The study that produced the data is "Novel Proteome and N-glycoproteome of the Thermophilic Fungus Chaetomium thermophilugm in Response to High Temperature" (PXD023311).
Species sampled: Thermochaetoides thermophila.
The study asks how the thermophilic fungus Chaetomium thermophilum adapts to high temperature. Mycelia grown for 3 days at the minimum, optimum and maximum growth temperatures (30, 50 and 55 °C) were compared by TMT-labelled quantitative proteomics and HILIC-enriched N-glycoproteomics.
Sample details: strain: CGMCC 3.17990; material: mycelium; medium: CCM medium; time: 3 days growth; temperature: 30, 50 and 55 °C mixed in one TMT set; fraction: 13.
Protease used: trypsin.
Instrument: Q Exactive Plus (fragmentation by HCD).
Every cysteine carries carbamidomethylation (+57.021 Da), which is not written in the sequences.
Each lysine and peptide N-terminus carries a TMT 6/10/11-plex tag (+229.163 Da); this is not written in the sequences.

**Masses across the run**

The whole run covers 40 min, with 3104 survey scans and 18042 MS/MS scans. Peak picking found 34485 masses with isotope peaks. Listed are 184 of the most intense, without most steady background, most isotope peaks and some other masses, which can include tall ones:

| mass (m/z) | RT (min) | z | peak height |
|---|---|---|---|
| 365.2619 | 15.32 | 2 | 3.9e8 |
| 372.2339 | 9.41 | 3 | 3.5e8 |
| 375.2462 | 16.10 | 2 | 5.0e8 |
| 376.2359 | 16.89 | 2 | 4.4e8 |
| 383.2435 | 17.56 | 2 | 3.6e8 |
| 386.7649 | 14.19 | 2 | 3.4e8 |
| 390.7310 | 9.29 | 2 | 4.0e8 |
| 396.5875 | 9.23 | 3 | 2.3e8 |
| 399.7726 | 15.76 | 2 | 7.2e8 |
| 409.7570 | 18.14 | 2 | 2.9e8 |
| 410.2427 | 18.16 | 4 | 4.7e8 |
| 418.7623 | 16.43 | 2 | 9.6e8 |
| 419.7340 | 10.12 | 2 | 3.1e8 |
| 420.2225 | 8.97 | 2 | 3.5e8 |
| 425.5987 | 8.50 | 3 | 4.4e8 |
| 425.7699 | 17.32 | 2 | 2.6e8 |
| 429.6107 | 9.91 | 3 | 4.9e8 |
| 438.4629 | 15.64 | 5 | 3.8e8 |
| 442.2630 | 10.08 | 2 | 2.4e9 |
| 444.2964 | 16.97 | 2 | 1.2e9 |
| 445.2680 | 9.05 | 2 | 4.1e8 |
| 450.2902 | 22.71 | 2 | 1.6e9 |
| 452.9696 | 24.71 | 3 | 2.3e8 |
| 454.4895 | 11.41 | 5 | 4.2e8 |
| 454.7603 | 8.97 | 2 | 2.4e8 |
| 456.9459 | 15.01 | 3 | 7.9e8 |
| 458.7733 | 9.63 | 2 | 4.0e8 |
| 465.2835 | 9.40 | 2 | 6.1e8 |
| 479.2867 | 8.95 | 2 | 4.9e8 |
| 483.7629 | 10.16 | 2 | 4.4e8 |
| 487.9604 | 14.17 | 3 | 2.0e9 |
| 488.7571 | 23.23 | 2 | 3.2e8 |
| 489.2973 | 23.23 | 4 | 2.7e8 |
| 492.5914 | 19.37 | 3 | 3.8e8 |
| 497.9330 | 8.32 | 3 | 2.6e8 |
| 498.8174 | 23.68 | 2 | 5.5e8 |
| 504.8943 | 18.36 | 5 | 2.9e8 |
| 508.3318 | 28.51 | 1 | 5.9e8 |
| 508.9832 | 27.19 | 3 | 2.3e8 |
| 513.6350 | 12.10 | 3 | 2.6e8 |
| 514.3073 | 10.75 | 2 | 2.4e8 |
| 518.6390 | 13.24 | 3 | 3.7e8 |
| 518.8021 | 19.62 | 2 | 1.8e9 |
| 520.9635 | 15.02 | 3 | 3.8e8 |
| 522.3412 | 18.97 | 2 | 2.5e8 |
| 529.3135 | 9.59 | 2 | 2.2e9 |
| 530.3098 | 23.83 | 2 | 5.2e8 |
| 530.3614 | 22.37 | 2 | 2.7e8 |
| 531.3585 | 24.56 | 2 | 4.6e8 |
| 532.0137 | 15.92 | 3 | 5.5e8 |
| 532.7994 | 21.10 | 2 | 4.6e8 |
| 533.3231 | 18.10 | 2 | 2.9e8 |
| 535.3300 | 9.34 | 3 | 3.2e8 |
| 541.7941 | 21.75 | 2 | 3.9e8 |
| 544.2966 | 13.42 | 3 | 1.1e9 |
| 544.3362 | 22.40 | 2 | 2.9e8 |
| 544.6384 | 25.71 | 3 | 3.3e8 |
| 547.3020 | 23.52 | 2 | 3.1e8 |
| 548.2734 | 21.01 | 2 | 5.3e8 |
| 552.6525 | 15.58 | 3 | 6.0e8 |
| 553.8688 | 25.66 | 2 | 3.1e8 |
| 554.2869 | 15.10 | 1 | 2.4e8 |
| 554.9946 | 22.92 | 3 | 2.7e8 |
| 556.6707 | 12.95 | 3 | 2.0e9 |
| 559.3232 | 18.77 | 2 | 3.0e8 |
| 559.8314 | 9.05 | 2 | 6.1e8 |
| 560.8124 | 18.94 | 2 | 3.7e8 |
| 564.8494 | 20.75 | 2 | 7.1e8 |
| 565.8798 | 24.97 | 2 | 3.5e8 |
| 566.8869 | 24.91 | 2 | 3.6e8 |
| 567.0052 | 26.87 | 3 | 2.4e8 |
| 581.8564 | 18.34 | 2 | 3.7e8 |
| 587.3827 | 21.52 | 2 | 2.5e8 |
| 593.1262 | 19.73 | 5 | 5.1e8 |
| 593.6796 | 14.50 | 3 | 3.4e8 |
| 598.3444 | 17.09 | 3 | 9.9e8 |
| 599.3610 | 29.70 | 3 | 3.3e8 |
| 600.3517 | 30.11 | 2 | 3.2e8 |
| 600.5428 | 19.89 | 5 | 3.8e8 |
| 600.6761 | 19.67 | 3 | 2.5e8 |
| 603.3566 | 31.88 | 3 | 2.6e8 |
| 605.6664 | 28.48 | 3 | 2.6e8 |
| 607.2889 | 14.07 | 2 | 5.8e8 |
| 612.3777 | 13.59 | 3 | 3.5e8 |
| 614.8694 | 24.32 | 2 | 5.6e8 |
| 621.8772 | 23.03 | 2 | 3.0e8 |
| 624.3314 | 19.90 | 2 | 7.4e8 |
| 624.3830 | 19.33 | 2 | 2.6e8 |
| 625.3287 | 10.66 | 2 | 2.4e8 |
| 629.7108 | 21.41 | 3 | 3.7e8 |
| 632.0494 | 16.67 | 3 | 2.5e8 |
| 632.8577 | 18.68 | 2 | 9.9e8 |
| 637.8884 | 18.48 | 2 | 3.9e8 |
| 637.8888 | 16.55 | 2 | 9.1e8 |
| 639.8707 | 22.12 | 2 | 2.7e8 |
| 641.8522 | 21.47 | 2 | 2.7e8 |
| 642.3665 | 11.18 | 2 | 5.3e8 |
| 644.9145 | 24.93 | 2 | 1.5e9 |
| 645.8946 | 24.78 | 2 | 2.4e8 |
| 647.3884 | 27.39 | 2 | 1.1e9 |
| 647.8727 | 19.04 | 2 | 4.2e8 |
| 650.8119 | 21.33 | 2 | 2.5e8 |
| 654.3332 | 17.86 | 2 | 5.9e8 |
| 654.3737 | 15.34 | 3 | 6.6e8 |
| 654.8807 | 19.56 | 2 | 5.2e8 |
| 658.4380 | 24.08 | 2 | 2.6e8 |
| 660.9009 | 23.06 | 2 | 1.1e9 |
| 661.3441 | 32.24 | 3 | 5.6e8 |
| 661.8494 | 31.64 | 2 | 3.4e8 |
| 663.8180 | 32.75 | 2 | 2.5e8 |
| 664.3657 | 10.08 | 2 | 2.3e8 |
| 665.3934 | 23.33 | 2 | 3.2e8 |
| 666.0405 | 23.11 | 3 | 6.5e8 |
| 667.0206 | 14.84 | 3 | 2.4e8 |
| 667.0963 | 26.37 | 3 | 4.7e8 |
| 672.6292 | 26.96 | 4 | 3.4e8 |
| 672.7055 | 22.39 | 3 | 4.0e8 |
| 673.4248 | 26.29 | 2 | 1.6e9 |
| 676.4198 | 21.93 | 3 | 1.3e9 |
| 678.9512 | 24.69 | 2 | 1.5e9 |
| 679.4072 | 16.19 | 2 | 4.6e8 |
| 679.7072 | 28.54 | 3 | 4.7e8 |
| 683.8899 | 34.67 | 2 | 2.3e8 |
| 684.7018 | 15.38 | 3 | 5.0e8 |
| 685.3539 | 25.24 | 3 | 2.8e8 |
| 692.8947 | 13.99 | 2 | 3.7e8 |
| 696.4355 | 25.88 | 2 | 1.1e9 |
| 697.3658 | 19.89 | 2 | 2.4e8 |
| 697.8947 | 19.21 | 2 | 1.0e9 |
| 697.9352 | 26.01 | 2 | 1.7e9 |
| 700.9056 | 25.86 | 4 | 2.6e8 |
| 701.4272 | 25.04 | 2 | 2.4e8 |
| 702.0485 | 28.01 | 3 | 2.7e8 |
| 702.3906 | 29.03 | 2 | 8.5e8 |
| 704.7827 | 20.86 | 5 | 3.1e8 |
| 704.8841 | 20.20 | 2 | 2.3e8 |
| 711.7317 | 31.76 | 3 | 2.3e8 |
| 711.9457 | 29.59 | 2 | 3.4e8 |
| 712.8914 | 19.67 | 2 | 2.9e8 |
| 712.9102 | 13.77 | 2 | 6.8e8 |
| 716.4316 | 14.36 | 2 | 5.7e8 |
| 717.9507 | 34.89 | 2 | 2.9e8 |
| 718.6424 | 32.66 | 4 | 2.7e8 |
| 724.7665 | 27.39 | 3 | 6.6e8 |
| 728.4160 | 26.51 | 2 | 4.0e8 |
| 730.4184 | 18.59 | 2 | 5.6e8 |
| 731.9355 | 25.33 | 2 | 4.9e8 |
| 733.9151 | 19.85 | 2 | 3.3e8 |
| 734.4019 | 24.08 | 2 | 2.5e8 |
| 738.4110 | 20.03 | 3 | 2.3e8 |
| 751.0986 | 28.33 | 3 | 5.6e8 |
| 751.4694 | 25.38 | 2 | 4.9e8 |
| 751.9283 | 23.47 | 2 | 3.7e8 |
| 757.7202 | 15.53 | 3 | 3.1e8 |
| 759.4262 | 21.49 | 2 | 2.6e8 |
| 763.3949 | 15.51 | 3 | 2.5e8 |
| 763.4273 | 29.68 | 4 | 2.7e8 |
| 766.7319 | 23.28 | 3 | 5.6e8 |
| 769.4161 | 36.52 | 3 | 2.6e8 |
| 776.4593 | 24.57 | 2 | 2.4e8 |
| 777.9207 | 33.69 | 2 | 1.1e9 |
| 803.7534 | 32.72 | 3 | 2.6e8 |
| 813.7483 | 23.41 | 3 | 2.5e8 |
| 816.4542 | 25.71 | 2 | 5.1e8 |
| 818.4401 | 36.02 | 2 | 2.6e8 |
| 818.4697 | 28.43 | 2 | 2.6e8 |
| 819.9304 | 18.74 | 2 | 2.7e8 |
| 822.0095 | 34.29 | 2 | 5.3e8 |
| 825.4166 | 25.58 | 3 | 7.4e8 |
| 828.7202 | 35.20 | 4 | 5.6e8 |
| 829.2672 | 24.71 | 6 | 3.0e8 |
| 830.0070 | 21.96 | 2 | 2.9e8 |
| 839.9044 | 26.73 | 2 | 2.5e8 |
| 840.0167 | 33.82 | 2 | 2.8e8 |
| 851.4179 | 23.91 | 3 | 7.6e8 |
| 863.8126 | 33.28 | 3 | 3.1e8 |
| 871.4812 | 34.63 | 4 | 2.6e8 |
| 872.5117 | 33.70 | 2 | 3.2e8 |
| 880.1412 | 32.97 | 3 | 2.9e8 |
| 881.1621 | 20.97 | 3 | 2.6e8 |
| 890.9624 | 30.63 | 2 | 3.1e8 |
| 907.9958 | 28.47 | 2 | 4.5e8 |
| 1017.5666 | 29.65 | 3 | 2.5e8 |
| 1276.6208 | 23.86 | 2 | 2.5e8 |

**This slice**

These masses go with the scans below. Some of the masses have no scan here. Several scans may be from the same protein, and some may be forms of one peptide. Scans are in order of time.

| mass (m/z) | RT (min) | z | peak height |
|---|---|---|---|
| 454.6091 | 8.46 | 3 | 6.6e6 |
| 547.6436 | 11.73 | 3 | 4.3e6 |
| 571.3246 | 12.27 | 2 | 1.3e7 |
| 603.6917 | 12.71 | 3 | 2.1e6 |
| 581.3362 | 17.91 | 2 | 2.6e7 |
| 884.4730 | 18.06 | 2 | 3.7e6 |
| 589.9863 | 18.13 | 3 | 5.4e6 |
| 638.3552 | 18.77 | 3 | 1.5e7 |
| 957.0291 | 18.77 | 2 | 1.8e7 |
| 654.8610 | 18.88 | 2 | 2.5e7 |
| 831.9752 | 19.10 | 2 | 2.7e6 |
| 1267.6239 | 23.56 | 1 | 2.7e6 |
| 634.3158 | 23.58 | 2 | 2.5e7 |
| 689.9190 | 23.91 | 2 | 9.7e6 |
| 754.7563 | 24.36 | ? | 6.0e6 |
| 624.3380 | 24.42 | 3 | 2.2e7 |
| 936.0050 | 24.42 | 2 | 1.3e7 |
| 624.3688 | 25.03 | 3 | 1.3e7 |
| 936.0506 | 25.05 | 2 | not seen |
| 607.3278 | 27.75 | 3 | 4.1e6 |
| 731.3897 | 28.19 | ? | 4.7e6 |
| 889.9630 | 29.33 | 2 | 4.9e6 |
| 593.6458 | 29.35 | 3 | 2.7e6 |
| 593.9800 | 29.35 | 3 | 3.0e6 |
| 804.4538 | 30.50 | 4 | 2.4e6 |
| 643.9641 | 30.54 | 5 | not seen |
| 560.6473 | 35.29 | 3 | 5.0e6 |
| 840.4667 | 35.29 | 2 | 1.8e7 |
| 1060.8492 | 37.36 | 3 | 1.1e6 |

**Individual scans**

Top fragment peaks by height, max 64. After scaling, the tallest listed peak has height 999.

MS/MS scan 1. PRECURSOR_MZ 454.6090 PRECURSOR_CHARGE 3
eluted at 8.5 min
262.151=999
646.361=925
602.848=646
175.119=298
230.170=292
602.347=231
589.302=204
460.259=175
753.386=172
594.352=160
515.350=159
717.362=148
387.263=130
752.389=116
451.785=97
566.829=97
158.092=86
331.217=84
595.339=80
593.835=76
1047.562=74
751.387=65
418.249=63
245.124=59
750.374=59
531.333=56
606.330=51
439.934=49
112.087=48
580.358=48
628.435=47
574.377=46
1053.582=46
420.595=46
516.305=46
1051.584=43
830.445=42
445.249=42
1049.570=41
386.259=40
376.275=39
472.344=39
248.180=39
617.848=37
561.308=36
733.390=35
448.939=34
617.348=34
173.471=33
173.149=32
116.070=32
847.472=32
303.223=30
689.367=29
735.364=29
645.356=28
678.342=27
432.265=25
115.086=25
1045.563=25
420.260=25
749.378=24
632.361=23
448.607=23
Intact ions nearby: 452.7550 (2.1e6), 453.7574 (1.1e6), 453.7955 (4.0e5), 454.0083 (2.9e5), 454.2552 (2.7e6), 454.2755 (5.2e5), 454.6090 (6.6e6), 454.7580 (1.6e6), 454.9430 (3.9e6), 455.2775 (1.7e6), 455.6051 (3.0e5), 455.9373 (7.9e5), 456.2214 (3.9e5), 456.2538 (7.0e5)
Candidate: TEEQIKR
Match confidence: 99%
Also possible: nothing close
From: OPA3-like protein (CTHT_0054020, G0SBL6, Chaetomium thermophilum)
Labelled peaks:
mz,ion
112.087,imm(R-NH3)
158.092,y1-NH3
175.119,y1
230.170,tag ion
303.223,a1
331.217,b1
387.263,y4++
432.265,a2
448.607,p-H2O+++
448.939,p-H2O+++ M+1
451.785,y5++
460.259,b2
515.350,y2-NH3
516.305,y6++
561.308,a3
589.302,b3
594.352,b6++
628.435,y3-NH3
689.367,a4
717.362,b4
830.445,b5

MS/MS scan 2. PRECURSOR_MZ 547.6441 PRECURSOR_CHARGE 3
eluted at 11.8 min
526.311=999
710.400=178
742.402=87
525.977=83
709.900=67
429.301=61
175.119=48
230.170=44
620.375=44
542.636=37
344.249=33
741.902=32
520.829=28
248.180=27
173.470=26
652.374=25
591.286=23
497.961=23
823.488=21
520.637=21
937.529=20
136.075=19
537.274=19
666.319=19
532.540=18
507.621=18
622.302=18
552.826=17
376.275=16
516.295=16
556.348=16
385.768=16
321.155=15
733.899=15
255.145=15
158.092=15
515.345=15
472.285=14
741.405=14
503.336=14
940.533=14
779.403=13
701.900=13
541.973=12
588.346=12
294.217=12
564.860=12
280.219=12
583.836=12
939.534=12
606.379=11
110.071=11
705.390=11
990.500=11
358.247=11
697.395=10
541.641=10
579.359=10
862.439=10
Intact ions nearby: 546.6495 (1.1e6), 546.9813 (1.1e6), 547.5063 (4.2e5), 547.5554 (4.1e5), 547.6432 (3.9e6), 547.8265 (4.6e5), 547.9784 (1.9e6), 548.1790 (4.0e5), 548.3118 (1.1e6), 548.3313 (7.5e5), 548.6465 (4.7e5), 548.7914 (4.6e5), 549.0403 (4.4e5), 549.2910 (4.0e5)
Candidate: KQM(ox)IEAQYR
Match confidence: 90%
Also possible: nothing close
From: Uncharacterized protein (CTHT_0069290, G0SHA3, Chaetomium thermophilum)
Labelled peaks:
mz,ion
136.075,imm(Y)
158.092,y1-NH3
175.119,y1
230.170,tag ion
294.217,b1++
321.155,y2-NH3
358.247,b2++
526.311,p-CH4SO+++
537.274,y4
541.641,p-H2O+++
541.973,p-NH3+++
552.826,b5++
588.346,b6++
652.374,b7++
666.319,y5
733.899,b8++
779.403,y6
862.439,y7-CH4SO
990.500,y8-CH4SO

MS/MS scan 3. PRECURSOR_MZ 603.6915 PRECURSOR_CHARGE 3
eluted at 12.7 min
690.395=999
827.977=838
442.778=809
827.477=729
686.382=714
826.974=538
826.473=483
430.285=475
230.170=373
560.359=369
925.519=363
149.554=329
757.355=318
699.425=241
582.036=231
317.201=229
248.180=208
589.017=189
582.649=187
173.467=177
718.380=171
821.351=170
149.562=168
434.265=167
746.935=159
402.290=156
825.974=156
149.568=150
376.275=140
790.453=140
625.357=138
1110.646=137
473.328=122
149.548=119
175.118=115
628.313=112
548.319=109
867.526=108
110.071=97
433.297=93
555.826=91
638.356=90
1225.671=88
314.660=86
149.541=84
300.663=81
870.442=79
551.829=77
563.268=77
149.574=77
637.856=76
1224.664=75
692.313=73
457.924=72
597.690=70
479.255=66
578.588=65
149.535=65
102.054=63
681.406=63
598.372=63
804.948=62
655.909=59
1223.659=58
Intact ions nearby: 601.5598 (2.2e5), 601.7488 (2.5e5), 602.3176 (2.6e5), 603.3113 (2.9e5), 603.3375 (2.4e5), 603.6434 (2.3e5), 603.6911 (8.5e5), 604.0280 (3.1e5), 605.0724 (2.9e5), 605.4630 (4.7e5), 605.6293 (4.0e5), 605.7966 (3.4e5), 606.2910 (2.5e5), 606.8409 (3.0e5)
Candidate: SIPATPEPARPSK
Match confidence: 99%
Also possible: nothing close
From: Forkhead associated domain-containing protein (CTHT_0062740, G0SE75, Chaetomium thermophilum)
Labelled peaks:
mz,ion
102.054,imm(E)
230.170,tag ion
317.201,b1
376.275,y1
402.290,a2
430.285,b2
434.265,y6-NH3++
442.778,y6++
555.826,y8++
560.359,y3
597.690,p-H2O+++
598.372,b4
625.357,b10++
681.406,b5-H2O
690.395,y11++
699.425,b5
746.935,y12++
867.526,y6-NH3
925.519,b7
1110.646,y8

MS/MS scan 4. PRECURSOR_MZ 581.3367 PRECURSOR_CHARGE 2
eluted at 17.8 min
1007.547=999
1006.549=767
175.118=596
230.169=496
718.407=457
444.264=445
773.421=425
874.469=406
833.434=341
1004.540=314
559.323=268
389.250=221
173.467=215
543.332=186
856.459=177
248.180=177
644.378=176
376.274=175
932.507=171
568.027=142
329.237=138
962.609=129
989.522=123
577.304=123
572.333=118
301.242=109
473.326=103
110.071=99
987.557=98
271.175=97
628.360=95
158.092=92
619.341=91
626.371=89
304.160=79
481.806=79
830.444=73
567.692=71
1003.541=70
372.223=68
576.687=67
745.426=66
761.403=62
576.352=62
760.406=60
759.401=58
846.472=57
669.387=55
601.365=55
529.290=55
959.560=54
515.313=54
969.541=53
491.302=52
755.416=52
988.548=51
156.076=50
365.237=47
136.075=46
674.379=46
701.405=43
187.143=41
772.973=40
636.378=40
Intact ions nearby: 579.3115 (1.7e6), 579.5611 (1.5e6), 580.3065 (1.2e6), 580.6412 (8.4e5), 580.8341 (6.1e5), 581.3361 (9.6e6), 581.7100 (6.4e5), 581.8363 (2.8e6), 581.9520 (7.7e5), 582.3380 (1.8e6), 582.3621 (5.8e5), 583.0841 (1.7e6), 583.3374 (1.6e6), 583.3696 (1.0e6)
Candidate: VDVTETLR
Match confidence: 99%
Also possible: nothing close
From: Beta-mannosidase B (CTHT_0073870, G0SHY9, Chaetomium thermophilum)
Labelled peaks:
mz,ion
158.092,y1-NH3
175.118,y1
230.169,tag ion
271.175,y2-NH3
301.242,a1
329.237,b1
372.223,y3-NH3
389.250,y3
444.264,b2
543.332,b3
572.333,p-H2O++
619.341,y5
626.371,b4-H2O
644.378,b4
718.407,y6
745.426,a5
755.416,b5-H2O
773.421,b5
833.434,y7
846.472,a6
856.459,b6-H2O
874.469,b6
959.560,a7
969.541,b7-H2O
987.557,b7

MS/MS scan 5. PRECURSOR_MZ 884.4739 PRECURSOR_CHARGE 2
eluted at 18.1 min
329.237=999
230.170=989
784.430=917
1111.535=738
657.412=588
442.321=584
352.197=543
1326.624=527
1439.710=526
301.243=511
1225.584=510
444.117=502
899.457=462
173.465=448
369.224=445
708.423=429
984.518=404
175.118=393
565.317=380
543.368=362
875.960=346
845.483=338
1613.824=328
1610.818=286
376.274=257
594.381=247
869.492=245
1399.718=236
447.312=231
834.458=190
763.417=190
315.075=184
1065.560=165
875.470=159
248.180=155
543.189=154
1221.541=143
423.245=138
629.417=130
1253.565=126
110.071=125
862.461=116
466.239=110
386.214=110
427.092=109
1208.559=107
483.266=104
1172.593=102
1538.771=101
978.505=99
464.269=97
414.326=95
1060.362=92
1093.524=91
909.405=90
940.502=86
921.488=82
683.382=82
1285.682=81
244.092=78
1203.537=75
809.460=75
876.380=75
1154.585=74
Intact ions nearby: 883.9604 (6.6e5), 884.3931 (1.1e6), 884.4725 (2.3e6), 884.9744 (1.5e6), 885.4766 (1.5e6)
Candidate: VITNPDDTSLNPPR
Match confidence: 99%
Also possible: nothing close
From: Endoplasmic reticulum lectin (CTHT_0000800, G0RYW4, Chaetomium thermophilum)
Labelled peaks:
mz,ion
175.118,y1
230.170,tag ion
301.243,a1
329.237,b1
352.197,y3-NH3
369.224,y3
414.326,a2
442.321,b2
466.239,y4-NH3
483.266,y4
543.368,b3
629.417,a4
657.412,b4
683.382,y6
784.430,y7
869.492,b6
875.470,p-H2O++
875.960,p-NH3++
899.457,y8
984.518,b7
1093.524,y10-H2O
1111.535,y10
1154.585,b9-H2O
1172.593,b9
1208.559,y11-NH3
1225.584,y11
1285.682,b10
1326.624,y12
1399.718,b11
1439.710,y13

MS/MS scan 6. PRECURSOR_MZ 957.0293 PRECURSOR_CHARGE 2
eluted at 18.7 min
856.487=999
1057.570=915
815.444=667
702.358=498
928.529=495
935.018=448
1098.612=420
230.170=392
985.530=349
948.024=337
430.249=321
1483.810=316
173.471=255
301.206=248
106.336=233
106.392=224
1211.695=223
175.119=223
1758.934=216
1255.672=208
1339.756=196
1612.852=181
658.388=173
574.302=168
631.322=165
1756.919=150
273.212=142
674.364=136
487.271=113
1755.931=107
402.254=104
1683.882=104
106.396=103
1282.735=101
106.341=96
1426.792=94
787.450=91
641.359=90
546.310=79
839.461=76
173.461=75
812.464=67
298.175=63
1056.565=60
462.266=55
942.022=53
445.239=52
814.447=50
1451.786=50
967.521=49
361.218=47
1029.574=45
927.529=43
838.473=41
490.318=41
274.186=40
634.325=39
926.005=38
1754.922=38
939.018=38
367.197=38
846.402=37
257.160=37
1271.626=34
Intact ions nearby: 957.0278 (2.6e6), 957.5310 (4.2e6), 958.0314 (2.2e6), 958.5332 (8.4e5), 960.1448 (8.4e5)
Candidate: AEGSGAIIEPTPVTSVR
Match confidence: 99%
Also possible: nothing close
From: ARF GTPase activator-like protein (CTHT_0038820, G0S3T9, Chaetomium thermophilum)
Labelled peaks:
mz,ion
175.119,y1
230.170,tag ion
257.160,y2-NH3
273.212,a1
274.186,y2
298.175,int(TPV)
301.206,b1
361.218,y3
402.254,a2
430.249,b2
445.239,y4-NH3
462.266,y4
487.271,b3
546.310,a4
574.302,b4
631.322,b5
641.359,y6-NH3
658.388,y6
674.364,a6
702.358,b6
787.450,a7
815.444,b7
838.473,y8-H2O
839.461,y8-NH3
856.487,y8
928.529,b8
948.024,p-H2O++
967.521,y9-H2O
985.530,y9
1029.574,a9
1057.570,b9
1098.612,y10
1211.695,y11
1255.672,b11
1282.735,y12
1339.756,y13
1426.792,y14
1451.786,b13
1483.810,y15
1612.852,y16

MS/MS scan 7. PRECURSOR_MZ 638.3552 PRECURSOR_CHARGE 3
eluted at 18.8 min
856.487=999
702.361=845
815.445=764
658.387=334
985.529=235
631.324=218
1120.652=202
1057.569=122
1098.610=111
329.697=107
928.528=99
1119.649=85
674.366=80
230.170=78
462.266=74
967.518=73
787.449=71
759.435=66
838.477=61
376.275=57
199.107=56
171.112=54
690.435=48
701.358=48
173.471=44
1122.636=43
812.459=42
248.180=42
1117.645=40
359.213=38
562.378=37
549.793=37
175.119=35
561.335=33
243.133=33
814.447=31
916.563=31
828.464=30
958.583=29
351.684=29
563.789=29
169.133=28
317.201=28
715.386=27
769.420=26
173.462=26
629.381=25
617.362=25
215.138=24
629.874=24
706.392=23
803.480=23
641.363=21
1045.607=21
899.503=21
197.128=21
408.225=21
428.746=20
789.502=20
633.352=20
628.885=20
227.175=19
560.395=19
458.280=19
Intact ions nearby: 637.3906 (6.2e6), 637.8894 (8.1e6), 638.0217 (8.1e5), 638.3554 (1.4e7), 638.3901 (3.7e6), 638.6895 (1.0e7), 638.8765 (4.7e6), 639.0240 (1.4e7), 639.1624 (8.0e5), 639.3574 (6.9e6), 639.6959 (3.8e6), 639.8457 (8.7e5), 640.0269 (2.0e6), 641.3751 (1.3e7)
Same neutral mass as scan 6, at another charge and at about the same time. Shared peaks include that scan's b8, b9, y1, y4, y6, y8, y9 and y10.
Candidate: AEGSGAIIEPTPVTSVR
Match confidence: 99%
Also possible: nothing close
From: ARF GTPase activator-like protein (CTHT_0038820, G0S3T9, Chaetomium thermophilum)
Labelled peaks:
mz,ion
169.133,int(PV-CO)
171.112,int(PT-CO)
175.119,y1
197.128,int(PV)
199.107,int(PT)
215.138,int(IE-CO)
227.175,int(II)
230.170,tag ion
243.133,int(IE)
329.697,y6++
428.746,y8++
462.266,y4
561.335,y5
631.324,b5
633.352,y12-NH3++
641.363,y6-NH3
658.387,y6
674.366,a6
702.361,b6
759.435,y7
787.449,a7
815.445,b7
838.477,y8-H2O
856.487,y8
928.528,b8
967.518,y9-H2O
985.529,y9
1057.569,b9
1098.610,y10

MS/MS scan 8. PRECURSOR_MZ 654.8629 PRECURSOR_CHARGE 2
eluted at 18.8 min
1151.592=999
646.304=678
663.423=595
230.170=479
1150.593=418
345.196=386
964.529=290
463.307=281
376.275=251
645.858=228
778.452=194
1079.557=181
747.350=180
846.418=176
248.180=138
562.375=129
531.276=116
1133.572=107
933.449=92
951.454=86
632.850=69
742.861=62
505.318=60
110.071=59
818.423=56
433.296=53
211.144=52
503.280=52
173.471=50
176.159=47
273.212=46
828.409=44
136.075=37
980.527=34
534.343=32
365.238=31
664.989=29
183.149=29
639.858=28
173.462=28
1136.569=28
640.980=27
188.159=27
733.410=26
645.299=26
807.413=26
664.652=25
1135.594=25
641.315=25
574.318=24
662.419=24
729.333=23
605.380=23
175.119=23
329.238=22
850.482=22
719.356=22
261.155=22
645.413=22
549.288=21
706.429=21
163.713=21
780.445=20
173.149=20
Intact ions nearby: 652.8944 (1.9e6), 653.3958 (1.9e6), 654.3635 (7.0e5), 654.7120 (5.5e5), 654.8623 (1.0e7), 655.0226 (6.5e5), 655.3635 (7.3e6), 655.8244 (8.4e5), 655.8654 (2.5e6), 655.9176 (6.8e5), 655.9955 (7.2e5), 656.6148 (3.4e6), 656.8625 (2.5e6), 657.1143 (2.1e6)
Candidate: DWDTVSK
Match confidence: 99%
Also possible: nothing close
From: Uncharacterized protein (CTHT_0069290, G0SHA3, Chaetomium thermophilum)
Labelled peaks:
mz,ion
230.170,tag ion
345.196,b1
376.275,y1
463.307,y2
503.280,a2
531.276,b2
562.375,y3
645.413,y4-H2O
645.858,p-H2O++
646.304,b3
663.423,y4
719.356,a4
729.333,b4-H2O
747.350,b4
778.452,y5
818.423,a5
828.409,b5-H2O
846.418,b5
933.449,b6
964.529,y6

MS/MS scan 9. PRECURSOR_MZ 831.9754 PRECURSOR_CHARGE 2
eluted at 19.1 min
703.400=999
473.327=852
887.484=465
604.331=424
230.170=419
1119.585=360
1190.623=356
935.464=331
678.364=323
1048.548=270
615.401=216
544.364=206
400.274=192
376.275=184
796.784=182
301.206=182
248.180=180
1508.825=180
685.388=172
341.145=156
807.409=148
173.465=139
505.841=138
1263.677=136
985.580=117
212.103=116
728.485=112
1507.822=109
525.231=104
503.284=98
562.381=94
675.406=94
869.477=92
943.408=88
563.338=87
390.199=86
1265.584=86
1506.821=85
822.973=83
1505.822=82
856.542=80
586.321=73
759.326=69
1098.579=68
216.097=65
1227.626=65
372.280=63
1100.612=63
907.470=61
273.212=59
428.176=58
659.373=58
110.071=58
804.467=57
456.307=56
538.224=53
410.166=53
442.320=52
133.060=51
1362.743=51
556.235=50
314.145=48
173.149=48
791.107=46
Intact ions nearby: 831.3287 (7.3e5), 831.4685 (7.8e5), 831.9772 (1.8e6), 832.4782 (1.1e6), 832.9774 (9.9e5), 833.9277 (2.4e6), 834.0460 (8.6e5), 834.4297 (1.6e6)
Candidate: AVYDEQLAAPK
Match confidence: 99%
Also possible: nothing close
From: Nucleosome assembly protein (CTHT_0061330, G0SFA2, Chaetomium thermophilum)
Labelled peaks:
mz,ion
230.170,tag ion
273.212,a1
301.206,b1
372.280,a2
376.275,y1
400.274,b2
473.327,y2
544.364,y3
563.338,b3
615.401,y4
678.364,b4
728.485,y5
807.409,b5
822.973,p-H2O++
856.542,y6
907.470,a6
935.464,b6
985.580,y7
1048.548,b7
1100.612,y8
1119.585,b8
1190.623,b9
1263.677,y9
1362.743,y10

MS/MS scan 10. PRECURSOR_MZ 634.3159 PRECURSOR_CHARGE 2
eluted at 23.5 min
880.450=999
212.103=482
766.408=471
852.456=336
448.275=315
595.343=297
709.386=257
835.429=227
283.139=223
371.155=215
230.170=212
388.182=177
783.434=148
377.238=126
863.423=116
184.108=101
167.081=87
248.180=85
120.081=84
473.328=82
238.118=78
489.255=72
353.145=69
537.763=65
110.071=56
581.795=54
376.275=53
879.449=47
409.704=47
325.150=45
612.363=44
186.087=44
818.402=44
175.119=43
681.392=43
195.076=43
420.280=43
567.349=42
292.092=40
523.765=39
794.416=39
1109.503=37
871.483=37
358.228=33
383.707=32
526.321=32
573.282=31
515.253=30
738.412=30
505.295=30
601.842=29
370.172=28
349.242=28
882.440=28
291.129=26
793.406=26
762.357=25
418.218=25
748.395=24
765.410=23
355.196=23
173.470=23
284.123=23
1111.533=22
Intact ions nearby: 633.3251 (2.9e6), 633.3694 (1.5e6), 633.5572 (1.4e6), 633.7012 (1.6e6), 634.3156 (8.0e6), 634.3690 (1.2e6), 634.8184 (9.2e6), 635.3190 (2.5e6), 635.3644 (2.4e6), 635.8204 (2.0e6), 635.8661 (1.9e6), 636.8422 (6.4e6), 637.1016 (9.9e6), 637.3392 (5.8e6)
Candidate: FAFNGNPNAS
Match confidence: 99%
Also possible: nothing close
From: Alkaline protease-like protein (CTHT_0040330, G0S9Y5, Chaetomium thermophilum)
Labelled peaks:
mz,ion
120.081,imm(F)
184.108,int(NP-CO)
186.087,int(NA)
212.103,int(NP)
230.170,tag ion
283.139,int(PNA)
291.129,y3
349.242,a1
370.172,y4-H2O
371.155,y4-NH3
377.238,b1
388.182,y4
420.280,a2
448.275,b2
567.349,a3
595.343,b3
681.392,a4
709.386,b4
738.412,a5
748.395,b5-H2O
766.408,b5
852.456,a6
863.423,b6-NH3
880.450,b6

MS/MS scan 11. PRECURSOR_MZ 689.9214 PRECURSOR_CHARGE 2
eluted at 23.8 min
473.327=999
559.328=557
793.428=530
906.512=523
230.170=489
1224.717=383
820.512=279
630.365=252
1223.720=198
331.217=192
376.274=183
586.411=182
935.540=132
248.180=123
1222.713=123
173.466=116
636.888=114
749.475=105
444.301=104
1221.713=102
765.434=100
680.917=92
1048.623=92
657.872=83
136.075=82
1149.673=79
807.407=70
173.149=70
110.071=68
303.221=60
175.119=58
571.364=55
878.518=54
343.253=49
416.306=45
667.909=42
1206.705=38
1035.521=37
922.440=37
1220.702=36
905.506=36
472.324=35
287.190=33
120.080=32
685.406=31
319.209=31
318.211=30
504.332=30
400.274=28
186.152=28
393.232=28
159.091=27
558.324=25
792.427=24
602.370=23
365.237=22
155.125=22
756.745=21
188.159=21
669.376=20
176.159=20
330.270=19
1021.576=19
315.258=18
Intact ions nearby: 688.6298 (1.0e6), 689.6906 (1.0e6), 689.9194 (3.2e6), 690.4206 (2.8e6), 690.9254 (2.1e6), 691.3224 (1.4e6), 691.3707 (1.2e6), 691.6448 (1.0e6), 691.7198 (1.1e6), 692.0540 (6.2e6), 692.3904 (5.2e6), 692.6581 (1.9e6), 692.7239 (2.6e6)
Candidate: TIDAYLPK
Match confidence: 99%
Also possible: nothing close
From: Beta-mannosidase B (CTHT_0073870, G0SHY9, Chaetomium thermophilum)
Labelled peaks:
mz,ion
136.075,imm(Y)
230.170,tag ion
303.221,a1
331.217,b1
376.274,y1
416.306,a2
444.301,b2
473.327,y2
559.328,b3
586.411,y3
602.370,a4
630.365,b4
680.917,p-H2O++
749.475,y4
765.434,a5
793.428,b5
820.512,y5
878.518,a6
906.512,b6
935.540,y6
1048.623,y7

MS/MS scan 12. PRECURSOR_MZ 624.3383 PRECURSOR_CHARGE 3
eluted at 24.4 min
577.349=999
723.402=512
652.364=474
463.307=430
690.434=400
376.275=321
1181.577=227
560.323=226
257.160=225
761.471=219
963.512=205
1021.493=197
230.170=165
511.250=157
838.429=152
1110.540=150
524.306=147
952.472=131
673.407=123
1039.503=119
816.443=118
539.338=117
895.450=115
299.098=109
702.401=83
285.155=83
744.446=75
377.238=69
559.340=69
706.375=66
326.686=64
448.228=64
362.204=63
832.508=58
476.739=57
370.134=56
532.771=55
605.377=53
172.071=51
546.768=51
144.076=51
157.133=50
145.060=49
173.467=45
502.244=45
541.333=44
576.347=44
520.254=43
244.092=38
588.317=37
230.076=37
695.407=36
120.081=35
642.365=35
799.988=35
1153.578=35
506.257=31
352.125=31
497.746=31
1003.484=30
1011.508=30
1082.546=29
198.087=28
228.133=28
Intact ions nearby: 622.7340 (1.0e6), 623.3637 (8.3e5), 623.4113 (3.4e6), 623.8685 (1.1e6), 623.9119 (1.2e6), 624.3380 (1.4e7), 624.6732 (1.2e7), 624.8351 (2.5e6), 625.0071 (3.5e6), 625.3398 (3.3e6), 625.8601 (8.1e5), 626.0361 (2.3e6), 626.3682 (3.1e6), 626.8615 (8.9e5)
Candidate: FFQAN(deam)GGSAALNSK
Match confidence: 99%
Also possible: nothing close
From: ARF GTPase activator-like protein (CTHT_0038820, G0S3T9, Chaetomium thermophilum)
Labelled peaks:
mz,ion
120.081,imm(F)
145.060,int(GS)
228.133,int(LN)
230.076,int(N(deam)GG)
230.170,tag ion
244.092,int(AN(deam)G)
376.275,y1
377.238,b1
463.307,y2
524.306,b2
559.340,y3-H2O
560.323,y3-NH3
577.349,y3
652.364,b3
673.407,y4-NH3
690.434,y4
695.407,a4
706.375,b4-NH3
723.402,b4
744.446,y5-NH3
761.471,y5
832.508,y6
838.429,b5
895.450,b6
952.472,b7
1011.508,a8
1021.493,b8-H2O
1039.503,b8
1082.546,a9
1110.540,b9
1153.578,a10
1181.577,b10

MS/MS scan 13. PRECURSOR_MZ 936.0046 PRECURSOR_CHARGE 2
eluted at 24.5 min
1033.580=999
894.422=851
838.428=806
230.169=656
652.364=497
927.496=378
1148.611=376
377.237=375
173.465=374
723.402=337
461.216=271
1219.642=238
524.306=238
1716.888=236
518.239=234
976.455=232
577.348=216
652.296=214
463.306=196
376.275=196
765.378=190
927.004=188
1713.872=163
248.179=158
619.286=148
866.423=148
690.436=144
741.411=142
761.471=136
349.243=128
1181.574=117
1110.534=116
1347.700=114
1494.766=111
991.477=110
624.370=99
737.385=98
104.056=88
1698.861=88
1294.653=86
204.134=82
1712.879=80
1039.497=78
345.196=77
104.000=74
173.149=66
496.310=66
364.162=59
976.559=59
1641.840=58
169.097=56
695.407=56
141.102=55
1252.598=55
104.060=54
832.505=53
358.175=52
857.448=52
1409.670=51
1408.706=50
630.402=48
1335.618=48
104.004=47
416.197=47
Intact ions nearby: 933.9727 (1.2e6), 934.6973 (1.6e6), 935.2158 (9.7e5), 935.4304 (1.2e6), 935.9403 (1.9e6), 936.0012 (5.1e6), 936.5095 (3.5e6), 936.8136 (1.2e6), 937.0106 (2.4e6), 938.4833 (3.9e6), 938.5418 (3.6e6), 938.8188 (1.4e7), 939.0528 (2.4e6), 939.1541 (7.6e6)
The same neutral mass as scan 12, at another charge and at about the same time. The peaks in common include scan 12's b9, b10, y1, y2, y3, y4, y5 and y6.
Candidate: FFQAN(deam)GGSAALNSK
Match confidence: 99%
Also possible: nothing close
From: ARF GTPase activator-like protein (CTHT_0038820, G0S3T9, Chaetomium thermophilum)
Labelled peaks:
mz,ion
230.169,tag ion
349.243,a1
376.275,y1
377.237,b1
463.306,y2
496.310,a2
524.306,b2
577.348,y3
624.370,a3
652.364,b3
690.436,y4
695.407,a4
723.402,b4
761.471,y5
832.505,y6
838.428,b5
927.004,p-H2O++
927.496,p-NH3++
976.559,y8
1033.580,y9
1039.497,b8
1110.534,b9
1148.611,y10
1181.574,b10
1219.642,y11
1294.653,b11
1347.700,y12
1408.706,b12
1494.766,y13

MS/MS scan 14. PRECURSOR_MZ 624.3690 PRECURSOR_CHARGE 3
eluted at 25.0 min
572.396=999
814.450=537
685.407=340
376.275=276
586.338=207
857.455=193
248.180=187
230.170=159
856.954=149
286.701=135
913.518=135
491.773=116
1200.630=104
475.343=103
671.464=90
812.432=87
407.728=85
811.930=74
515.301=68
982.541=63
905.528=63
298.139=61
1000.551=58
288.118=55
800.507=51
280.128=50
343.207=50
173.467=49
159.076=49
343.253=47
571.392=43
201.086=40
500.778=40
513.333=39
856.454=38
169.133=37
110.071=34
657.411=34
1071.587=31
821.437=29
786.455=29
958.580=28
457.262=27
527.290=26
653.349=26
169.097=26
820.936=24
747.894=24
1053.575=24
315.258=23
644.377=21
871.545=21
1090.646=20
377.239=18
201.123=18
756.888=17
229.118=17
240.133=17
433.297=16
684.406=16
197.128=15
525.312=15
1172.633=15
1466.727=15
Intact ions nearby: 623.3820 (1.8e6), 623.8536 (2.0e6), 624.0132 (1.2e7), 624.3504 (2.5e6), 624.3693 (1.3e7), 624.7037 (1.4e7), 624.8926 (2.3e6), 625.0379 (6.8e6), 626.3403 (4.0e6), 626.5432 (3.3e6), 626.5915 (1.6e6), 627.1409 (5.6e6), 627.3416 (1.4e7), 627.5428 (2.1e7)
Candidate: GLDAVEVSAEVPVK
Match confidence: 99%
Also possible: nothing close
From: Beta-mannosidase B (CTHT_0073870, G0SHY9, Chaetomium thermophilum)
Labelled peaks:
mz,ion
159.076,int(SA)
169.133,int(VP-CO)
197.128,int(VP)
201.086,int(AE)
201.123,int(LD-CO)
229.118,int(LD)
230.170,tag ion
286.701,y3++
288.118,int(SAE)
376.275,y1
475.343,y2
515.301,b3
572.396,y3
586.338,b4
657.411,a5
671.464,y4
685.407,b5
786.455,a6
800.507,y5
814.450,b6
871.545,y6
913.518,b7
958.580,y7
982.541,b8-H2O
1000.551,b8
1053.575,b9-H2O
1071.587,b9
1172.633,a10
1200.630,b10

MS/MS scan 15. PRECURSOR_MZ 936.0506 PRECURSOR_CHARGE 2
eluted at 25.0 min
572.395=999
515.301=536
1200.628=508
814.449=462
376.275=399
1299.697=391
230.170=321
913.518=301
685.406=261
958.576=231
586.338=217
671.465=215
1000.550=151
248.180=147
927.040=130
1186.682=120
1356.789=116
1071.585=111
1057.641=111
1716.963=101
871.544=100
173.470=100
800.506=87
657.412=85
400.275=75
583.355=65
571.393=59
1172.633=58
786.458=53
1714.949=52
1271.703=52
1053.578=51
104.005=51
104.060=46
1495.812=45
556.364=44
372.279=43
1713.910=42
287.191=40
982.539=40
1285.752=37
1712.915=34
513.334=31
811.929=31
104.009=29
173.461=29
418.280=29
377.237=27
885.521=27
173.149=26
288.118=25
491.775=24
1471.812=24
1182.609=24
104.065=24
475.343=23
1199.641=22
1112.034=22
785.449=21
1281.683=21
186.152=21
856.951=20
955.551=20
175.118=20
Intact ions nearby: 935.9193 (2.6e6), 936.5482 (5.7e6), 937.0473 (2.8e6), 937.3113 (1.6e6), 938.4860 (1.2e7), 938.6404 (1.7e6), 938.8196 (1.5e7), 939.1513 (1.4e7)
The same neutral mass as scan 14, at another charge and at about the same time. Recurring here: that scan's b10, y1, y2, y3, y4, y5, y6 and y7.
Candidate: GLDAVEVSAEVPVK
Match confidence: 99%
Also possible: nothing close
From: Beta-mannosidase B (CTHT_0073870, G0SHY9, Chaetomium thermophilum)
Labelled peaks:
mz,ion
230.170,tag ion
287.191,b1
288.118,int(SAE)
372.279,a2
376.275,y1
400.275,b2
475.343,y2
515.301,b3
572.395,y3
586.338,b4
657.412,a5
671.465,y4
685.406,b5
786.458,a6
800.506,y5
814.449,b6
871.544,y6
885.521,a7
913.518,b7
927.040,p-H2O++
958.576,y7
982.539,b8-H2O
1000.550,b8
1053.578,b9-H2O
1057.641,y8
1071.585,b9
1172.633,a10
1182.609,b10-H2O
1186.682,y9
1200.628,b10
1271.703,a11
1281.683,b11-H2O
1285.752,y10
1299.697,b11
1356.789,y11
1471.812,y12
1495.812,b13

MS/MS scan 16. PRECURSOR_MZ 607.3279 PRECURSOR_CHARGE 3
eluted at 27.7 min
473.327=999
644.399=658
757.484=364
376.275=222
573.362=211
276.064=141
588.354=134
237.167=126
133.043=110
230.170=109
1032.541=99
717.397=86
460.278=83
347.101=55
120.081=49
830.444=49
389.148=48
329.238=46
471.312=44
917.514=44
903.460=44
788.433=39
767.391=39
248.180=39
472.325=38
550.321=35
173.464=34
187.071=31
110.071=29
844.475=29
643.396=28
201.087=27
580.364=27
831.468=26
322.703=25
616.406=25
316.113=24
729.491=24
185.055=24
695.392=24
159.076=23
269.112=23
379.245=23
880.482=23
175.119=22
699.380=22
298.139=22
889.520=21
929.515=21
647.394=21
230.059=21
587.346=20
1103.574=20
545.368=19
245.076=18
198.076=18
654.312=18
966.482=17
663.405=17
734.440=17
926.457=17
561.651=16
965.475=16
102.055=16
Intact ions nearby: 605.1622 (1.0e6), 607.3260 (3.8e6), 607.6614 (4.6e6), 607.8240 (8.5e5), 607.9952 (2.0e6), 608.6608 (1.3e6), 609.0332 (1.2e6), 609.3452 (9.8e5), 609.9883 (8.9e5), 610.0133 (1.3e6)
Candidate: VMLALCDAEDPK
Match confidence: 99%
Also possible: nothing close
From: UNC-45/Cro1/She4 central domain-containing protein (CTHT_0004450, G0RXV7, Chaetomium thermophilum)
Labelled peaks:
mz,ion
102.055,imm(E)
133.043,imm(C(cam))
159.076,int(DA-CO)
187.071,int(DA)
201.087,int(AE)
230.170,tag ion
237.167,y2++
245.076,int(ED)
276.064,int(CD)
316.113,int(DAE)
329.238,b1
347.101,int(CDA)
376.275,y1
389.148,int(LCD)
460.278,b2
473.327,y2
545.368,a3
573.362,b3
588.354,y3
616.406,a4
644.399,b4
699.380,y4-H2O
717.397,y4
729.491,a5
757.484,b5
788.433,y5
889.520,a6
903.460,y6
917.514,b6
1032.541,b7
1103.574,b8

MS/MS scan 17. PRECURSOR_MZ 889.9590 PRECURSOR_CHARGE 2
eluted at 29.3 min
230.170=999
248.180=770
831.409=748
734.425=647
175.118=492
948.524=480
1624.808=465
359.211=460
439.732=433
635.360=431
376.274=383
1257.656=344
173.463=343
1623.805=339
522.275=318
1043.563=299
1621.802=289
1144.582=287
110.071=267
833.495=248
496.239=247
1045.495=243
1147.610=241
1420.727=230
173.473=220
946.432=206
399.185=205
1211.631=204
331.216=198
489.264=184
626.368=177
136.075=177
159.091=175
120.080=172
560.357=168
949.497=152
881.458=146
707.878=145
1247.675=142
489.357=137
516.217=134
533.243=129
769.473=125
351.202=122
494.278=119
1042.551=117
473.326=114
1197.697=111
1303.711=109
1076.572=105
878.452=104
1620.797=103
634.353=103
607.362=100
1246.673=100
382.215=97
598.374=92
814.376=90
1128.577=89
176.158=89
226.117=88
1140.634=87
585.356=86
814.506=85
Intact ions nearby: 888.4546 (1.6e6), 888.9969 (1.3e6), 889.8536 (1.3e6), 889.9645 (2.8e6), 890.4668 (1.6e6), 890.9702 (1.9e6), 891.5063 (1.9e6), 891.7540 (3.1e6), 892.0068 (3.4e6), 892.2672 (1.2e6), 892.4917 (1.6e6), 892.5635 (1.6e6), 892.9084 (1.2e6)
Candidate: EYLVVDQAVWGDR
Match confidence: 90%
Also possible: nothing close
From: FAD dependent oxidoreductase domain-containing protein (CTHT_0044540, G0S948, Chaetomium thermophilum)
Labelled peaks:
mz,ion
136.075,imm(Y)
159.091,imm(W)
175.118,y1
230.170,tag ion
331.216,a1
359.211,b1
494.278,a2
516.217,y4-NH3
522.275,b2
533.243,y4
607.362,a3
635.360,b3
734.425,b4
814.376,y7-NH3
831.409,y7
833.495,b5
881.458,p-NH3++
946.432,y8
948.524,b6
1045.495,y9
1076.572,b7
1144.582,y10
1147.610,b8
1246.673,b9
1247.675,b9 M+1
1257.656,y11
1420.727,y12

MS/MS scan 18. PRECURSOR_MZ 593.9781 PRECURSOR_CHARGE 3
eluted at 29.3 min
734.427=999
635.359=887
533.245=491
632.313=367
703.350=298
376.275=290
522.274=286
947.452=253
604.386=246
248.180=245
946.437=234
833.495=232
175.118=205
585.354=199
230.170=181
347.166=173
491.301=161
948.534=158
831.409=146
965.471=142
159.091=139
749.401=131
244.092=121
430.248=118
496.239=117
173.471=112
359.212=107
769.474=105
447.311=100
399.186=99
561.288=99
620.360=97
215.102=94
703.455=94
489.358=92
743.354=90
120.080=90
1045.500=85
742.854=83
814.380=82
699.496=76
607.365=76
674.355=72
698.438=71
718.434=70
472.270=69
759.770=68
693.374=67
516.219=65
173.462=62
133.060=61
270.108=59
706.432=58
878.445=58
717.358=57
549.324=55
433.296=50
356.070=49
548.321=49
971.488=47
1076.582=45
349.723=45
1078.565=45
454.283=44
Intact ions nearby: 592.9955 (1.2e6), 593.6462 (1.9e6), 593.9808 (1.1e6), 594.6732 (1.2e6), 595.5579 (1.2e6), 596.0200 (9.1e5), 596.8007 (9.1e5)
Candidate: EYLVVDQAVWGDR via the M+1 peak
Match confidence: 99%
Also possible: nothing close
From: FAD dependent oxidoreductase domain-containing protein (CTHT_0044540, G0S948, Chaetomium thermophilum)
Labelled peaks:
mz,ion
159.091,imm(W)
175.118,y1
215.102,int(VD)
230.170,tag ion
244.092,int(DQ)
347.166,y3
359.212,b1
516.219,y4-NH3
522.274,b2
533.245,y4
607.365,a3
632.313,y5
635.359,b3
703.350,y6
706.432,a4
734.427,b4
814.380,y7-NH3
831.409,y7
833.495,b5
946.437,y8
1045.500,y9
1076.582,b7

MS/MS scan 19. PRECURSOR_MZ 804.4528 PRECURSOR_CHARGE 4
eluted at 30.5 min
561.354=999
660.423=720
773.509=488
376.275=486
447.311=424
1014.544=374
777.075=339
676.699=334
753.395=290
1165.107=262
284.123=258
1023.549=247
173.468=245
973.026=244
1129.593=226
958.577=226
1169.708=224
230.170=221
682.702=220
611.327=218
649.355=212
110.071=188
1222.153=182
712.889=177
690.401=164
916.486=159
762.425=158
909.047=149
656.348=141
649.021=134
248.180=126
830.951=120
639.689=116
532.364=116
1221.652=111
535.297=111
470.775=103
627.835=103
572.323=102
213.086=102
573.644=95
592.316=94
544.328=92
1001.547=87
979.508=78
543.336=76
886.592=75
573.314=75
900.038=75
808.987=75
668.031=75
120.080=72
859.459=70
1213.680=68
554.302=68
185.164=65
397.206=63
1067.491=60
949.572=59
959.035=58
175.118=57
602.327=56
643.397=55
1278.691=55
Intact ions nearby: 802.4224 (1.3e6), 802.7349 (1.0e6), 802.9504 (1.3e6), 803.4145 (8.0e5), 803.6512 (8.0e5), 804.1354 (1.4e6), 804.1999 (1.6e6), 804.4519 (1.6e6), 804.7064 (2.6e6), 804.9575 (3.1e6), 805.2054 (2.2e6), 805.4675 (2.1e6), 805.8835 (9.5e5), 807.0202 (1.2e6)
Candidate: ALEFLHENAGLVHGNLTPDAILVNAK
Match confidence: 99%
Also possible: nothing close
From: Protein kinase domain-containing protein (CTHT_0042880, G0SAN2, Chaetomium thermophilum)
Labelled peaks:
mz,ion
110.071,imm(H)
120.080,imm(F)
213.086,int(PD)
230.170,tag ion
284.123,int(PDA)
376.275,y1
397.206,int(PDAI)
447.311,y2
470.775,b6++
535.297,b7++
543.336,b3
544.328,y3-NH3
554.302,b13+++
561.354,y3
573.314,b14+++
573.644,b14+++ M+1
592.316,b8++
611.327,b15+++
627.835,b9++
643.397,y4-NH3
649.021,b16+++
649.355,b16+++ M+1
656.348,b10++
660.423,y4
682.702,b17+++
690.401,b4
712.889,b11++
753.395,b19+++
762.425,b12++
773.509,y5
777.075,b20+++
830.951,b13++
859.459,b14++
886.592,y6
916.486,b15++
973.026,b16++
1014.544,b17-H2O++
1023.549,b17++
1129.593,b19++
1165.107,b20++
1169.708,y9
1221.652,b21++
1222.153,b21++ M+1

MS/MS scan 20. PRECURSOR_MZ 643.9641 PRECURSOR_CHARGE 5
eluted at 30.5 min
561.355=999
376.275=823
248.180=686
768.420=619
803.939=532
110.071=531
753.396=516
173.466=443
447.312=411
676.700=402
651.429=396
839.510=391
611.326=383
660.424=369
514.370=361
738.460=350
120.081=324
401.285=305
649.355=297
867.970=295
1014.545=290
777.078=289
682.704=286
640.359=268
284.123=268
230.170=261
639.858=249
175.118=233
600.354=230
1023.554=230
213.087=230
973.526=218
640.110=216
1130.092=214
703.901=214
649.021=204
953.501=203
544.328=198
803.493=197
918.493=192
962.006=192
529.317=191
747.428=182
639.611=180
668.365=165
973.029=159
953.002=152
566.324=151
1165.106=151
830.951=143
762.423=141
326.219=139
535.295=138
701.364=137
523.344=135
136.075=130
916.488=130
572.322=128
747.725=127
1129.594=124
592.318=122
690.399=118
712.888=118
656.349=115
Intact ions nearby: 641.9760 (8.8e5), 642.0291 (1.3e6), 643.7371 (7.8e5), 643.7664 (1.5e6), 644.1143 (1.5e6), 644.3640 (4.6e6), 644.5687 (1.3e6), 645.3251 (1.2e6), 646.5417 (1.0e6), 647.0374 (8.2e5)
Candidate: ALEFLHENAGLVHGNLTPDAILVNAK via the M+1 peak
Match confidence: 99%
Also possible: nothing close
From: Protein kinase domain-containing protein (CTHT_0042880, G0SAN2, Chaetomium thermophilum)
Labelled peaks:
mz,ion
110.071,imm(H)
120.081,imm(F)
213.087,int(PD)
230.170,tag ion
284.123,int(PDA)
376.275,y1
447.312,y2
535.295,b7++
544.328,y3-NH3
561.355,y3
592.318,b8++
611.326,b15+++
640.359,p-NH3^5
649.021,b16+++
649.355,b16+++ M+1
656.349,b10++
660.424,y4
682.704,b17+++
690.399,b4
712.888,b11++
753.396,b19+++
762.423,b12++
777.078,b20+++
803.493,b5
830.951,b13++
916.488,b15++
973.029,b16++
973.526,b16++ M+1
1014.545,b17-H2O++
1023.554,b17++
1129.594,b19++
1130.092,b19++ M+1
1165.106,b20++

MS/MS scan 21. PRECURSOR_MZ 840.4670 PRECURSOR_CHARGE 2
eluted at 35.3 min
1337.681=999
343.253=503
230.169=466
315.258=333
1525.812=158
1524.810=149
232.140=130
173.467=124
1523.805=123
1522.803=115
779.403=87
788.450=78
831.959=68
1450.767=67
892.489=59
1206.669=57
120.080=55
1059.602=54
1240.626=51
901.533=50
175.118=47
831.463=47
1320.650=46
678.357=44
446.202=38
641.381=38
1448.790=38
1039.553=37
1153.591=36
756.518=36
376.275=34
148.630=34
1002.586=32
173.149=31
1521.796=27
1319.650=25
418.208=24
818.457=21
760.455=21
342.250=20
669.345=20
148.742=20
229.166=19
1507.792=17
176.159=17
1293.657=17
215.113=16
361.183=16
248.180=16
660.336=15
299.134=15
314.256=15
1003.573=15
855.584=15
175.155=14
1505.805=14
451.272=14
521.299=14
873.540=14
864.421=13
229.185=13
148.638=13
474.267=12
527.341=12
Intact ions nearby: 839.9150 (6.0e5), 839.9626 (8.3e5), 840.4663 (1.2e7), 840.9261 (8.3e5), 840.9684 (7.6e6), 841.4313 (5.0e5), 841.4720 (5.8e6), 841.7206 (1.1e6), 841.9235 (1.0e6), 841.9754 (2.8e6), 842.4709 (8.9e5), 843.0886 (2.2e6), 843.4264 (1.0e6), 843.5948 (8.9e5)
Candidate: LPSNFITGFLEGR
Match confidence: 99%
Also possible: nothing close
From: NADH-ubiquinone oxidoreductase B14 subunit-like protein (CTHT_0023140, G0S4Q3, Chaetomium thermophilum)
Labelled peaks:
mz,ion
120.080,imm(F)
175.118,y1
215.113,y2-NH3
230.169,tag ion
232.140,y2
299.134,int(PSN)
315.258,a1
343.253,b1
361.183,y3
446.202,int(PSNF)
474.267,y4
527.341,b3
641.381,b4
660.336,int(PSNFIT)
669.345,y12++
678.357,y6
760.455,a5
779.403,y7
788.450,b5
831.463,p-H2O++
831.959,p-NH3++
873.540,a6
892.489,y8
901.533,b6
1002.586,b7
1039.553,y9
1059.602,b8
1153.591,y10
1206.669,b9
1240.626,y11
1320.650,y12-NH3
1337.681,y12
1448.790,b11
1505.805,b12

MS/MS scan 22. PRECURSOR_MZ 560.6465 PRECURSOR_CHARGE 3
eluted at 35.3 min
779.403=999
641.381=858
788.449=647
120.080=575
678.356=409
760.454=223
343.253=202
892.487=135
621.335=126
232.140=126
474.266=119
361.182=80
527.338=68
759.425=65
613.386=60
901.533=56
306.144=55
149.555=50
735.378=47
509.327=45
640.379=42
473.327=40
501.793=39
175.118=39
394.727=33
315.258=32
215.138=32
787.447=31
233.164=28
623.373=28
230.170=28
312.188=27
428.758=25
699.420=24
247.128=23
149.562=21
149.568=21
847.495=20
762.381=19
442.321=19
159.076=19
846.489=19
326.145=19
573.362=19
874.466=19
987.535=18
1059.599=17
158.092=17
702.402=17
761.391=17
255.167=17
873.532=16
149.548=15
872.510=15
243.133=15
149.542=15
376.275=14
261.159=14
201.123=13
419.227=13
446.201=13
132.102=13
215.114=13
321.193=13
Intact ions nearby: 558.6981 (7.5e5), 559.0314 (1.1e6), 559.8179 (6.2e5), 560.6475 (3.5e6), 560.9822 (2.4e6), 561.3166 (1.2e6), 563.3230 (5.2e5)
Same neutral mass as scan 21, in a different charge state and at about the same time. The peaks in common include scan 21's b8, y1, y2, y3, y4, y6, y7 and y8.
Candidate: LPSNFITGFLEGR
Match confidence: 99%
Also possible: nothing close
From: NADH-ubiquinone oxidoreductase B14 subunit-like protein (CTHT_0023140, G0S4Q3, Chaetomium thermophilum)
Labelled peaks:
mz,ion
120.080,imm(F)
158.092,y1-NH3
159.076,int(TG)
175.118,y1
215.114,y2-NH3
215.138,int(IT)
230.170,tag ion
232.140,y2
233.164,int(FI-CO)
243.133,int(LE)
261.159,int(FI)
306.144,int(TGF)
315.258,a1
343.253,b1
361.182,y3
419.227,int(FITG)
446.201,int(PSNF)
474.266,y4
509.327,b3-H2O
527.338,b3
613.386,a4
621.335,y5
623.373,b4-H2O
641.381,b4
678.356,y6
760.454,a5
761.391,y7-H2O
762.381,y7-NH3
779.403,y7
788.449,b5
873.532,a6
892.487,y8
901.533,b6
1059.599,b8

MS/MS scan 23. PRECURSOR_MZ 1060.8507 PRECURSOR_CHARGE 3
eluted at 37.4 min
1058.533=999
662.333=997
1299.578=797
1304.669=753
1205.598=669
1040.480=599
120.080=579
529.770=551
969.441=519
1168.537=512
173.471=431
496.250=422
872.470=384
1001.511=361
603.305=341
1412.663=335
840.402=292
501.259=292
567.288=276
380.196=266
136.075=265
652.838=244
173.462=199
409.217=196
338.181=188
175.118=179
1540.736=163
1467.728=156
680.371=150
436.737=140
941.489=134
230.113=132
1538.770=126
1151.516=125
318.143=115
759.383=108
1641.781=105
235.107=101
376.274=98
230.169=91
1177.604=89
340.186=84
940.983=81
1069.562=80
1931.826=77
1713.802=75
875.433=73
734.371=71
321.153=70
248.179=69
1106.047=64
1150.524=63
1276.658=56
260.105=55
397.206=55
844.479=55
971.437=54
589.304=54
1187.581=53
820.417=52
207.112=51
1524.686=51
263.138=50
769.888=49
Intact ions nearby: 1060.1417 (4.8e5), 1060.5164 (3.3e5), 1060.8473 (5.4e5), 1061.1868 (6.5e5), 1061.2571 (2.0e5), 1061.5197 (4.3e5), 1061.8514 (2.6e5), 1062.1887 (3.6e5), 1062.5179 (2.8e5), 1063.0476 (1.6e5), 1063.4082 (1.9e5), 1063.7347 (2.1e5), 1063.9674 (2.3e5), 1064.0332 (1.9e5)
Candidate: YGPDPLEGFVYATQLMQAECLASAYR via the M+1 peak
Match confidence: 99%
Also possible: nothing close
From: Beta-mannosidase B (CTHT_0073870, G0SHY9, Chaetomium thermophilum)
Labelled peaks:
mz,ion
120.080,imm(F)
136.075,imm(Y)
175.118,y1
207.112,int(YA-CO)
230.113,int(TQ)
230.169,tag ion
235.107,int(YA)
260.105,int(MQ)
263.138,int(VY)
321.153,y2-NH3
338.181,y2
340.186,int(PLE)
397.206,int(PLEG)
409.217,y3
496.250,y4
567.288,y5
662.333,b4
680.371,y6
759.383,b5
840.402,y7
844.479,a6
872.470,b6
969.441,y8
1001.511,b7
1040.480,y9
1058.533,b8
1150.524,y10-H2O
1151.516,y10-NH3
1168.537,y10
1177.604,a9
1187.581,b9-H2O
1205.598,b9
1299.578,y11
1304.669,b10
1412.663,y12
1467.728,b11
1538.770,b12
1641.781,y14

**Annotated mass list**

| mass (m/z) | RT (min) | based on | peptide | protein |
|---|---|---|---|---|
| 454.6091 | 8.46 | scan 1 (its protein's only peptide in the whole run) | TEEQIKR | OPA3-like protein (G0SBL6) (rests on one peptide) |
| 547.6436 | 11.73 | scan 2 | KQM(ox)IEAQYR | Uncharacterized protein (G0SHA3) |
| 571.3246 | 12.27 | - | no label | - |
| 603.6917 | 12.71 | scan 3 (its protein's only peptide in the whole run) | SIPATPEPARPSK | Forkhead associated domain-containing protein (G0SE75) (rests on one peptide) |
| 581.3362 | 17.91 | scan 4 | VDVTETLR | Beta-mannosidase B (G0SHY9) |
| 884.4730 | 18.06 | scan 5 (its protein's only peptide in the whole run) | VITNPDDTSLNPPR | Endoplasmic reticulum lectin (G0RYW4) (rests on one peptide) |
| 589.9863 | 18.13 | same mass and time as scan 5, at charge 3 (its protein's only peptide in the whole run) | VITNPDDTSLNPPR | Endoplasmic reticulum lectin (G0RYW4) (rests on one peptide) |
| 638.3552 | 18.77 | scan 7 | AEGSGAIIEPTPVTSVR | ARF GTPase activator-like protein (G0S3T9) |
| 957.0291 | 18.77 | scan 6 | AEGSGAIIEPTPVTSVR | ARF GTPase activator-like protein (G0S3T9) |
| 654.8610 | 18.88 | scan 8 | DWDTVSK | Uncharacterized protein (G0SHA3) |
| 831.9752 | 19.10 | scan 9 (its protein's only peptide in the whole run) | AVYDEQLAAPK | Nucleosome assembly protein (G0SFA2) (rests on one peptide) |
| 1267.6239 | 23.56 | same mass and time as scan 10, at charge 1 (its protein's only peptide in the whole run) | FAFNGNPNAS | Alkaline protease-like protein (G0S9Y5) (rests on one peptide) |
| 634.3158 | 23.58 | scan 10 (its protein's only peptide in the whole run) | FAFNGNPNAS | Alkaline protease-like protein (G0S9Y5) (rests on one peptide) |
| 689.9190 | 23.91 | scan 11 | TIDAYLPK | Beta-mannosidase B (G0SHY9) |
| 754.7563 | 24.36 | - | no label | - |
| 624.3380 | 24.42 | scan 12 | FFQAN(deam)GGSAALNSK | ARF GTPase activator-like protein (G0S3T9) |
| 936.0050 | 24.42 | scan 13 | FFQAN(deam)GGSAALNSK | ARF GTPase activator-like protein (G0S3T9) |
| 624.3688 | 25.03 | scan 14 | GLDAVEVSAEVPVK | Beta-mannosidase B (G0SHY9) |
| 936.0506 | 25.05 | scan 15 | GLDAVEVSAEVPVK | Beta-mannosidase B (G0SHY9) |
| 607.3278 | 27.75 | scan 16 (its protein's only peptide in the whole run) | VMLALCDAEDPK | UNC-45/Cro1/She4 central domain-containing protein (G0RXV7) (rests on one peptide) |
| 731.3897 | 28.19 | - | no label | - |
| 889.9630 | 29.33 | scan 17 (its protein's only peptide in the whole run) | EYLVVDQAVWGDR | FAD dependent oxidoreductase domain-containing protein (G0S948) (rests on one peptide) |
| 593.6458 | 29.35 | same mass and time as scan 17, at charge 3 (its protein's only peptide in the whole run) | EYLVVDQAVWGDR | FAD dependent oxidoreductase domain-containing protein (G0S948) (rests on one peptide) |
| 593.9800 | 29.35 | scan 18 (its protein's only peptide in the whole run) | EYLVVDQAVWGDR via the M+1 peak | FAD dependent oxidoreductase domain-containing protein (G0S948) (rests on one peptide) |
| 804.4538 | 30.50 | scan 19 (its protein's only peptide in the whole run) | ALEFLHENAGLVHGNLTPDAILVNAK | Protein kinase domain-containing protein (G0SAN2) (rests on one peptide) |
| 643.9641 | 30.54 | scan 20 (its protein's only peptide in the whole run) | ALEFLHENAGLVHGNLTPDAILVNAK via the M+1 peak | Protein kinase domain-containing protein (G0SAN2) (rests on one peptide) |
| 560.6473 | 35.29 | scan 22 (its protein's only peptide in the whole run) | LPSNFITGFLEGR | NADH-ubiquinone oxidoreductase B14 subunit-like protein (G0S4Q3) (rests on one peptide) |
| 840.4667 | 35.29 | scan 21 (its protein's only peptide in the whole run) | LPSNFITGFLEGR | NADH-ubiquinone oxidoreductase B14 subunit-like protein (G0S4Q3) (rests on one peptide) |
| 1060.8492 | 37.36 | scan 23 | YGPDPLEGFVYATQLMQAECLASAYR via the M+1 peak | Beta-mannosidase B (G0SHY9) |

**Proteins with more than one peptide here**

- Scans 2 and 8: 2 peptides of Uncharacterized protein (CTHT_0069290, G0SHA3, Chaetomium thermophilum). These scans cover residues 76-84 and 403-409 of its 479 residues.
- Scans 4, 11, 14, 15 and 23: 4 peptides of Beta-mannosidase B (CTHT_0073870, G0SHY9, Chaetomium thermophilum). These scans cover residues 114-121, 540-547, 584-609 and 799-812 of its 858 residues.
- Scans 6, 7, 12 and 13: 2 peptides of ARF GTPase activator-like protein (CTHT_0038820, G0S3T9, Chaetomium thermophilum). These scans cover residues 92-105 and 306-322 of its 494 residues.